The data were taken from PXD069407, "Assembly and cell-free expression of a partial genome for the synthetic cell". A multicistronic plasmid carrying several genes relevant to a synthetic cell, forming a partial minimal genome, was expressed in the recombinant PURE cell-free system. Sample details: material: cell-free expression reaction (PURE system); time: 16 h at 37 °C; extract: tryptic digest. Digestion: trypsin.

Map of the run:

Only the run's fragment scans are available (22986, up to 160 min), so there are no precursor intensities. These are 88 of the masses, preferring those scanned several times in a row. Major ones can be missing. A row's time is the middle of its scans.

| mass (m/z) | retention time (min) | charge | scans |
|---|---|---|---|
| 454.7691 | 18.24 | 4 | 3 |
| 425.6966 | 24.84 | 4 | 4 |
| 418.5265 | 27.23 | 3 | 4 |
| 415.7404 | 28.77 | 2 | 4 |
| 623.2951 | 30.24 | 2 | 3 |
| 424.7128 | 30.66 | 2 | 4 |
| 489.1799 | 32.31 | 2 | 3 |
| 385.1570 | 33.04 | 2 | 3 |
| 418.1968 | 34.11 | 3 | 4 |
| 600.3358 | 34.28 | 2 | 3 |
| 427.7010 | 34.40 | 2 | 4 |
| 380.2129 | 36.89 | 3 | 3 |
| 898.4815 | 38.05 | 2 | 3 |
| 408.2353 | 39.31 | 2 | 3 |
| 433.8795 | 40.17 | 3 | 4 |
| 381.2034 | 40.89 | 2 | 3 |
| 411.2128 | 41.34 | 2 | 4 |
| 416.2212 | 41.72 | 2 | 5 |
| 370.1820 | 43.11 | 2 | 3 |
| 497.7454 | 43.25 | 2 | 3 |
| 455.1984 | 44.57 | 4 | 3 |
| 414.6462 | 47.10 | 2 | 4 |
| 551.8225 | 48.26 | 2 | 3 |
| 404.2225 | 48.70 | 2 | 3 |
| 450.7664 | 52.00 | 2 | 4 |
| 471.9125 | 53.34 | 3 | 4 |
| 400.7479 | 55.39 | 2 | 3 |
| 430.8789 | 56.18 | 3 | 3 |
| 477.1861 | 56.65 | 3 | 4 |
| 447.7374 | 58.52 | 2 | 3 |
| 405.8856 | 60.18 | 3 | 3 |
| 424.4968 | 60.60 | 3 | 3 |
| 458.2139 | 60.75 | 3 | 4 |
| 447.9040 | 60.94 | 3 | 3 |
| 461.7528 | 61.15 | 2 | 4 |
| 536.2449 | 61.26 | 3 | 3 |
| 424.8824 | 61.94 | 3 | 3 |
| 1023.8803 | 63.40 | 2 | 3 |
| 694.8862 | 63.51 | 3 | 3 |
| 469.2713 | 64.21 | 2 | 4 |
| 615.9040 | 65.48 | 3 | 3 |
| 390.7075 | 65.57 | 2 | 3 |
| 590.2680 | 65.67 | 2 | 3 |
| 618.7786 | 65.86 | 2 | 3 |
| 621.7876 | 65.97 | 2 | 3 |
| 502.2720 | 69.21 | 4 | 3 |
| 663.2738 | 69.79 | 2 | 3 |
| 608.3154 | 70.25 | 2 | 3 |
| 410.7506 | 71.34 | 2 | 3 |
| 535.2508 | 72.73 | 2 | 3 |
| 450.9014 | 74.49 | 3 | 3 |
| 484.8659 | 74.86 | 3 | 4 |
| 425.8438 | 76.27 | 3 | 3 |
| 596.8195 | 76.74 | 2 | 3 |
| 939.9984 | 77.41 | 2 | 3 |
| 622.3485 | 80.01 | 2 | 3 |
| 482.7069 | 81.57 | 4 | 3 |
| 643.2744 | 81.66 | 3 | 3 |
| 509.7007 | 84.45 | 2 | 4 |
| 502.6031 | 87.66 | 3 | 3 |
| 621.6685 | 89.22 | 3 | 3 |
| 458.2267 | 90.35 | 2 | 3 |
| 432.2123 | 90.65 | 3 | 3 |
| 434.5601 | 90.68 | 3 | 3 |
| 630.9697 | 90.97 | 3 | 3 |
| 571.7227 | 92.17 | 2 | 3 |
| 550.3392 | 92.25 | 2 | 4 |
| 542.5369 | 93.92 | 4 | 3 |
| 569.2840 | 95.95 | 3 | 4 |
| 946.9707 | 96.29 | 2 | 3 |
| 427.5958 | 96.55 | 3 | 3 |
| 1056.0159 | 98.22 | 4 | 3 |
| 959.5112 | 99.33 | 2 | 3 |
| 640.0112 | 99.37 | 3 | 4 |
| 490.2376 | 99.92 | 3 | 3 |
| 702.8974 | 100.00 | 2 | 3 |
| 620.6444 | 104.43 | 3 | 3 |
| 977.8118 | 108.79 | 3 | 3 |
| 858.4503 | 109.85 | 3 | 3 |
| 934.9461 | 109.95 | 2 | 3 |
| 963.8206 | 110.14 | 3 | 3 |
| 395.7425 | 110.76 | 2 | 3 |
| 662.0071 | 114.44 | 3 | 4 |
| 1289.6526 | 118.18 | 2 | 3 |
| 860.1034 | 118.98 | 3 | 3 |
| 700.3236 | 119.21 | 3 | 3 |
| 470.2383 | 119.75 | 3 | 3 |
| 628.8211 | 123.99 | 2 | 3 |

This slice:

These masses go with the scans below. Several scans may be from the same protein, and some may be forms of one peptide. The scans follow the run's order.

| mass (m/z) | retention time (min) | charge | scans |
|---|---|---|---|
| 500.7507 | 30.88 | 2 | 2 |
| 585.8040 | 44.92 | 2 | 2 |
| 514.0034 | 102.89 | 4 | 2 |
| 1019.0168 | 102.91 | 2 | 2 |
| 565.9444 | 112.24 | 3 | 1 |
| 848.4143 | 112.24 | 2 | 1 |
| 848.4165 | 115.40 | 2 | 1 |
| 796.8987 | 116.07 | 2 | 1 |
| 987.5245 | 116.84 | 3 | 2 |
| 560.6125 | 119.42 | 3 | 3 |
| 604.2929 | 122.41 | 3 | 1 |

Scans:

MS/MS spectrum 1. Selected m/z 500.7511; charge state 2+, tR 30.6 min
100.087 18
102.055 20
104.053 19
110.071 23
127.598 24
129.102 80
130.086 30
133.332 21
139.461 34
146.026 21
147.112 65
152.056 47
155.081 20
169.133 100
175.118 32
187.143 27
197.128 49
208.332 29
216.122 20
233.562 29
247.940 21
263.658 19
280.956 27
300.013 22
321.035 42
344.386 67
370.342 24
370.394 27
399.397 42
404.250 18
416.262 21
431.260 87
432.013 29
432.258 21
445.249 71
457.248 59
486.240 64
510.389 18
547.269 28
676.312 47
Likeliest peptide: AGPVEAAEEK - medium
Protein: Large ribosomal subunit protein bL12 (rplL, P0A7K4, Escherichia coli), if the peptide is right
Annotation: 147.112 [y1], 547.269 [y5], 676.312 [y6], 129.102 [y1-H2O], 130.086 [y1-NH3], 102.055 [E immonium]

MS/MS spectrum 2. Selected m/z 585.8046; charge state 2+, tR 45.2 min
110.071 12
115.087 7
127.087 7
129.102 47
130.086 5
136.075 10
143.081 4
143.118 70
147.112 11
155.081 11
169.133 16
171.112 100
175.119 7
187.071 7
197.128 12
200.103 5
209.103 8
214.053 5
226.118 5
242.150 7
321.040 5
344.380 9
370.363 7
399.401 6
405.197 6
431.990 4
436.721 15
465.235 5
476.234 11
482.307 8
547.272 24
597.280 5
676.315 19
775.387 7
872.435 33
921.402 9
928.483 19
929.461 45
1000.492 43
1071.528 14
Likeliest peptide: VAAGPVEAAEEK - high
Protein: Large ribosomal subunit protein bL12 (rplL, P0A7K4, Escherichia coli)
Annotation: 147.112 [y1], 405.197 [y3], 476.234 [y4], 547.272 [y5], 676.315 [y6], 775.387 [y7], 872.435 [y8], 436.721 [y8(2+)], 929.461 [y9], 465.235 [y9(2+)], 1000.492 [y10], 1071.528 [y11], 171.112 [b2], 242.150 [b3], 129.102 [y1-H2O], 130.086 [y1-NH3], 143.118 [a2], 115.087 [int. AA-CO], 127.087 [int. GP-CO], 143.081 [int. AA], 155.081 [int. GP], 169.133 [int. PV-CO], 197.128 [int. PV], 200.103 [int. AAG], 226.118 [int. AGP]

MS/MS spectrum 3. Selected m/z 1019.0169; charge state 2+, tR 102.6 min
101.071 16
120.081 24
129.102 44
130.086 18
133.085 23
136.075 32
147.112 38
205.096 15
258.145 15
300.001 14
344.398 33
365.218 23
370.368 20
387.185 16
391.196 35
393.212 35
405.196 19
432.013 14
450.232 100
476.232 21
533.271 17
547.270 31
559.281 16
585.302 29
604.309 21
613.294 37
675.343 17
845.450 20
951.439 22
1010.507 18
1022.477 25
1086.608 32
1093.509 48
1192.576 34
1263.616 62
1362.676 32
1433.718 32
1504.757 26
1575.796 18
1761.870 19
Against scan 2, the neutral mass is about 866.42 Da heavier. Recurring here: that scan's y1, y3, y4 and y5.
Likeliest peptide: FGVSAAAAVAVAAGPVEAAEEK + a sodium ion in place of a proton (+21.982 Da) (site open) - fairly high
Protein: Large ribosomal subunit protein bL12 (rplL, P0A7K4, Escherichia coli)
Annotation: 147.112 [y1], 405.196 [y3], 476.232 [y4], 547.270 [y5], 951.439 [y9], 1022.477 [y10], 1093.509 [y11], 1192.576 [y12], 1263.616 [y13], 1362.676 [y14], 1433.718 [y15], 1504.757 [y16], 1575.796 [y17], 205.096 [b2], 391.196 [b4], 533.271 [b6], 604.309 [b7], 675.343 [b8], 845.450 [b10], 1761.870 [b20], 129.102 [y1-H2O], 130.086 [y1-NH3], 258.145 [y2-H2O], 387.185 [y3-H2O], 1010.507 [p-NH3(2+)], 120.081 [F immonium]

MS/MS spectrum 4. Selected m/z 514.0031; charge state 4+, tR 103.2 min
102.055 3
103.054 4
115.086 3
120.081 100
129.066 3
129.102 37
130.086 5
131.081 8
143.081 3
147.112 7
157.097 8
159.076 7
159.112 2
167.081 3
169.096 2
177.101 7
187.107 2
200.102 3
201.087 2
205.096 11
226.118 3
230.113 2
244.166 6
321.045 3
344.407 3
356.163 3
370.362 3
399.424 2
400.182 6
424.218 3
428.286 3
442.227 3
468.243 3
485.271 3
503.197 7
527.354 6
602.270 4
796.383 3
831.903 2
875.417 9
Likeliest peptide: FGVSAAAAVAVAAGPVEAAEEK with a calcium ion in place of two protons (+37.947 Da) (unlocalised) - low
Protein: Large ribosomal subunit protein bL12 (rplL, P0A7K4, Escherichia coli), if the peptide is right
Annotation: 147.112 [y1], 796.383 [y17(2+)], 831.903 [y18(2+)], 875.417 [y19(2+)], 205.096 [b2], 129.102 [y1-H2O], 130.086 [y1-NH3], 177.101 [a2], 115.086 [int. AA-CO], 129.066 [int. AG], 131.081 [int. SA-CO], 143.081 [int. AA], 157.097 [int. GV], 159.076 [int. SA], 159.112 [int. VS-CO], 169.096 [int. VS-H2O], 187.107 [int. VS], 200.102 [int. AAG], 201.087 [int. AE], 226.118 [int. AGP], 230.113 [int. SAA], 102.055 [E immonium], 120.081 [F immonium]

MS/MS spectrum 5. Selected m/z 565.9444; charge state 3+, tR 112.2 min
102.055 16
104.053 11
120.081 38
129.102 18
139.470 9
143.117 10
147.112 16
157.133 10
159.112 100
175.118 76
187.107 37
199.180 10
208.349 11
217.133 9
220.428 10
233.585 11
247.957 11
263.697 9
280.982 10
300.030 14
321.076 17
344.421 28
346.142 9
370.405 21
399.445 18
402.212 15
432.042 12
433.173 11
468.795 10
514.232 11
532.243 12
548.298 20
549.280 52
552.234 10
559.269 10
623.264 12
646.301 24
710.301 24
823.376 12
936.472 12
Likeliest peptide: SVMDVVELISAM(+15.99)EEK - high
Protein: Large ribosomal subunit protein bL12 (rplL, P0A7K4, Escherichia coli)
Annotation: 147.112 [y1], 552.234 [y4], 623.264 [y5], 710.301 [y6], 823.376 [y7], 936.472 [y8], 187.107 [b2], 433.173 [b4], 532.243 [b5], 129.102 [y1-H2O], 559.269 [y5-CH4SO], 646.301 [y6-CH4SO], 514.232 [b5-H2O], 159.112 [a2], 346.142 [int. VMD], 102.055 [E immonium], 104.053 [M immonium]

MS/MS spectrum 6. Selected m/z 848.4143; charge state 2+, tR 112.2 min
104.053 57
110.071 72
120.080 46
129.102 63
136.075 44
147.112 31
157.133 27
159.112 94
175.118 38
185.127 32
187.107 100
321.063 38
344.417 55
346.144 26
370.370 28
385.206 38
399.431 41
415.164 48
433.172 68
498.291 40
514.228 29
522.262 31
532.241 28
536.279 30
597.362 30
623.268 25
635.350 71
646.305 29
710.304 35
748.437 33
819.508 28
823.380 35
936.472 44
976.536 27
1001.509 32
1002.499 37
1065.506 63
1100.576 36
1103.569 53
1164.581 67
The same neutral mass as scan 5, in a different charge state and at about the same time. The peaks in common include scan 5's b2, b4, b5, y1, y5, y6, y7 and y8.
Likeliest peptide: SVMDVVELISAM(+15.99)EEK - high
Protein: Large ribosomal subunit protein bL12 (rplL, P0A7K4, Escherichia coli)
Annotation: 147.112 [y1], 623.268 [y5], 710.304 [y6], 823.380 [y7], 936.472 [y8], 1065.506 [y9], 1164.581 [y10], 187.107 [b2], 433.172 [b4], 532.241 [b5], 129.102 [y1-H2O], 646.305 [y6-CH4SO], 1001.509 [y9-CH4SO], 1100.576 [y10-CH4SO], 415.164 [b4-H2O], 514.228 [b5-H2O], 159.112 [a2], 346.144 [int. VMD], 104.053 [M immonium]

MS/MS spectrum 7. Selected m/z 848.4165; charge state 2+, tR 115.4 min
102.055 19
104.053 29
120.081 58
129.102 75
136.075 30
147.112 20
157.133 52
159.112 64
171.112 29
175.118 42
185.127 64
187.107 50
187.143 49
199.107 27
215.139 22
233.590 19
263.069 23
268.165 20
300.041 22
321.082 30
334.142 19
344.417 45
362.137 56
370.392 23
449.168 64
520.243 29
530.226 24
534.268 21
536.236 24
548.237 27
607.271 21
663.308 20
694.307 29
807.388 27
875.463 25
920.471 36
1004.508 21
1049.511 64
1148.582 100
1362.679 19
Likeliest peptide: SVM(+15.99)DVVELISAMEEK - high
Protein: Large ribosomal subunit protein bL12 (rplL, P0A7K4, Escherichia coli)
Annotation: 147.112 [y1], 536.236 [y4], 607.271 [y5], 694.307 [y6], 807.388 [y7], 920.471 [y8], 1049.511 [y9], 1148.582 [y10], 1362.679 [y12], 187.107 [b2], 334.142 [b3], 449.168 [b4], 548.237 [b5], 129.102 [y1-H2O], 530.226 [b5-H2O], 159.112 [a2], 520.243 [a5], 263.069 [int. M(+15.99)D], 362.137 [int. VM(+15.99)D], 102.055 [E immonium], 104.053 [M immonium]

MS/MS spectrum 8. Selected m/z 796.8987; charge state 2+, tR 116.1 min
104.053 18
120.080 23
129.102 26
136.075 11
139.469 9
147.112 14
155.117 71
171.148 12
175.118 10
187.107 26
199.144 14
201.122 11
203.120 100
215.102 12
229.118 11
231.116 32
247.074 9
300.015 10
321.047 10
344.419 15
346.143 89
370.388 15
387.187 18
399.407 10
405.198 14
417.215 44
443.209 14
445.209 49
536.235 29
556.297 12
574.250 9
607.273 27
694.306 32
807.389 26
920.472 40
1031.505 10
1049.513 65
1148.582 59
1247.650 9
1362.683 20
Relative to scan 7, the neutral mass is about 103.04 Da lighter. Recurring here: scan 7's y4, y5, y6, y7, y8, y9, y10 and y12. Moved by the same mass: scan 7's b5 to 445.209 (b4 here).
Likeliest peptide: VMDVVELISAMEEK - high
Protein: Large ribosomal subunit protein bL12 (rplL, P0A7K4, Escherichia coli)
Annotation: 147.112 [y1], 405.198 [y3], 536.235 [y4], 607.273 [y5], 694.306 [y6], 807.389 [y7], 920.472 [y8], 1049.513 [y9], 1148.582 [y10], 1247.650 [y11], 1362.683 [y12], 231.116 [b2], 346.143 [b3], 445.209 [b4], 129.102 [y1-H2O], 387.187 [y3-H2O], 1031.505 [y9-H2O], 203.120 [a2], 417.215 [a4], 171.148 [int. VV-CO], 187.107 [int. DV-CO], 199.144 [int. VV], 201.122 [int. IS], 215.102 [int. DV], 229.118 [int. VE], 247.074 [int. MD], 443.209 [int. DVVE], 104.053 [M immonium]

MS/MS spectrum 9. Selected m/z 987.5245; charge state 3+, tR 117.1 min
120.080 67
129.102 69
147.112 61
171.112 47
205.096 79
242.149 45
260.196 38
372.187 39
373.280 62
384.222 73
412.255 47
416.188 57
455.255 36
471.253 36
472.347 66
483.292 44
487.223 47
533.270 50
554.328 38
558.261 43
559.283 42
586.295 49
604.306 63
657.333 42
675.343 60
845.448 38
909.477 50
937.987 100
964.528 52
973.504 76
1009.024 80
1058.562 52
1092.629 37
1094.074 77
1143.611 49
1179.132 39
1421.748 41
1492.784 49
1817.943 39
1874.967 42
Compared with scan 3, the neutral mass is about 923.53 Da heavier. Shared peaks include that scan's b2, b6, b7, b8, b10 and y1. Shifted by that mass: scan 3's y9 to 1874.967 (y17 here).
Likeliest peptide: FGVSAAAAVAVAAGPVEAAEEKTEFDVILK - high
Protein: Large ribosomal subunit protein bL12 (rplL, P0A7K4, Escherichia coli)
Annotation: 147.112 [y1], 260.196 [y2], 373.280 [y3], 472.347 [y4], 964.528 [y8], 1092.629 [y9], 1421.748 [y12], 1492.784 [y13], 1817.943 [y16], 909.477 [y16(2+)], 1874.967 [y17], 937.987 [y17(2+)], 973.504 [y18(2+)], 1009.024 [y19(2+)], 1058.562 [y20(2+)], 1094.074 [y21(2+)], 1179.132 [y23(2+)], 205.096 [b2], 533.270 [b6], 604.306 [b7], 675.343 [b8], 845.448 [b10], 1143.611 [b14], 129.102 [y1-H2O], 586.295 [b7-H2O], 657.333 [b8-H2O], 171.112 [int. AV], 242.149 [int. AAV], 120.080 [F immonium]

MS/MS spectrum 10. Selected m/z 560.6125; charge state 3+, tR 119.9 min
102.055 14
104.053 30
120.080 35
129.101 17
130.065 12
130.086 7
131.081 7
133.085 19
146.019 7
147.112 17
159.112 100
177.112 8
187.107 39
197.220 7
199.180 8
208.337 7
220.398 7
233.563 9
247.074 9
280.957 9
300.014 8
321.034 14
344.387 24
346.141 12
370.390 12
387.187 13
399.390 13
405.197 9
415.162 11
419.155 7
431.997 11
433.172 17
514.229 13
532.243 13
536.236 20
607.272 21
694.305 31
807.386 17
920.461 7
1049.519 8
Compared with scan 5, this peptide measures about 16.00 Da lighter. The peaks in common include scan 5's b2, b4, b5 and y1. Moved by the same mass: that scan's y4 to 536.236, y5 to 607.272, y6 to 694.305, y7 to 807.386, y8 to 920.461.
Likeliest peptide: SVMDVVELISAMEEK - high
Protein: Large ribosomal subunit protein bL12 (rplL, P0A7K4, Escherichia coli)
Annotation: 147.112 [y1], 405.197 [y3], 536.236 [y4], 607.272 [y5], 694.305 [y6], 807.386 [y7], 920.461 [y8], 1049.519 [y9], 187.107 [b2], 433.172 [b4], 532.243 [b5], 129.101 [y1-H2O], 130.086 [y1-NH3], 387.187 [y3-H2O], 415.162 [b4-H2O], 514.229 [b5-H2O], 159.112 [a2], 247.074 [int. MD], 346.141 [int. VMD], 419.155 [int. SAME], 102.055 [E immonium], 104.053 [M immonium]

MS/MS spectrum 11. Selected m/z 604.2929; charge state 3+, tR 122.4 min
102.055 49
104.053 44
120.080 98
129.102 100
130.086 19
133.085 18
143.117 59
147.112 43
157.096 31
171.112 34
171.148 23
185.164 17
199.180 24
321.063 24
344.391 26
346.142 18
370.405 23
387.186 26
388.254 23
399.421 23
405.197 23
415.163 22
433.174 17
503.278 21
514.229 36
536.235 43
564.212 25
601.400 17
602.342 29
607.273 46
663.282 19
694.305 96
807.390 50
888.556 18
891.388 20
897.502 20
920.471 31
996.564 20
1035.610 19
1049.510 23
Against scan 10, the neutral mass is about 131.04 Da heavier. Recurring here: scan 10's y1, y3, y4, y5, y6, y7, y8 and y9. Shifted by that mass: that scan's b4 to 564.212 (b5 here), b5 to 663.282 (b6 here).
Likeliest peptide: MSVMDVVELISAMEEK - high
Protein: Large ribosomal subunit protein bL12 (rplL, P0A7K4, Escherichia coli)
Annotation: 147.112 [y1], 405.197 [y3], 536.235 [y4], 607.273 [y5], 694.305 [y6], 807.390 [y7], 920.471 [y8], 1049.510 [y9], 564.212 [b5], 663.282 [b6], 891.388 [b8], 129.102 [y1-H2O], 130.086 [y1-NH3], 387.186 [y3-H2O], 346.142 [int. VMD], 433.174 [int. SVMD], 102.055 [E immonium], 104.053 [M immonium]

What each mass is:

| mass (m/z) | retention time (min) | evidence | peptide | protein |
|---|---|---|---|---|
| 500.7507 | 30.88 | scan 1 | AGPVEAAEEK (uncertain) | rplL, if the peptide is right |
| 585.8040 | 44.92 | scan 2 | VAAGPVEAAEEK | rplL |
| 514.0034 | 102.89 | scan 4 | FGVSAAAAVAVAAGPVEAAEEK with a calcium ion in place of two protons (+37.947 Da); the site is not settled (only a guess) | rplL, if the peptide is right |
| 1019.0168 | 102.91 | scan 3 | FGVSAAAAVAVAAGPVEAAEEK + a sodium ion in place of a proton (+21.982 Da) (site open) | rplL |
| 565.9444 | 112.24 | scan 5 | SVMDVVELISAM(+15.99)EEK | rplL |
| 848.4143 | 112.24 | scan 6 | SVMDVVELISAM(+15.99)EEK | rplL |
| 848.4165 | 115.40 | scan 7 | SVM(+15.99)DVVELISAMEEK | rplL |
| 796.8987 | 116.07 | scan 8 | VMDVVELISAMEEK | rplL |
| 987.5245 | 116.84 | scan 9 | FGVSAAAAVAVAAGPVEAAEEKTEFDVILK | rplL |
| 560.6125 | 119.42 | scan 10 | SVMDVVELISAMEEK | rplL |
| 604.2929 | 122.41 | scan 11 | MSVMDVVELISAMEEK | rplL |

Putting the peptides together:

- Scans 2, 3, 5, 6, 7, 8, 9, 10 and 11: 6 peptides of Large ribosomal subunit protein bL12 (rplL, P0A7K4, Escherichia coli). These scans cover residues 15-60 of its 121 residues. Scans 1 and 4 may belong here too.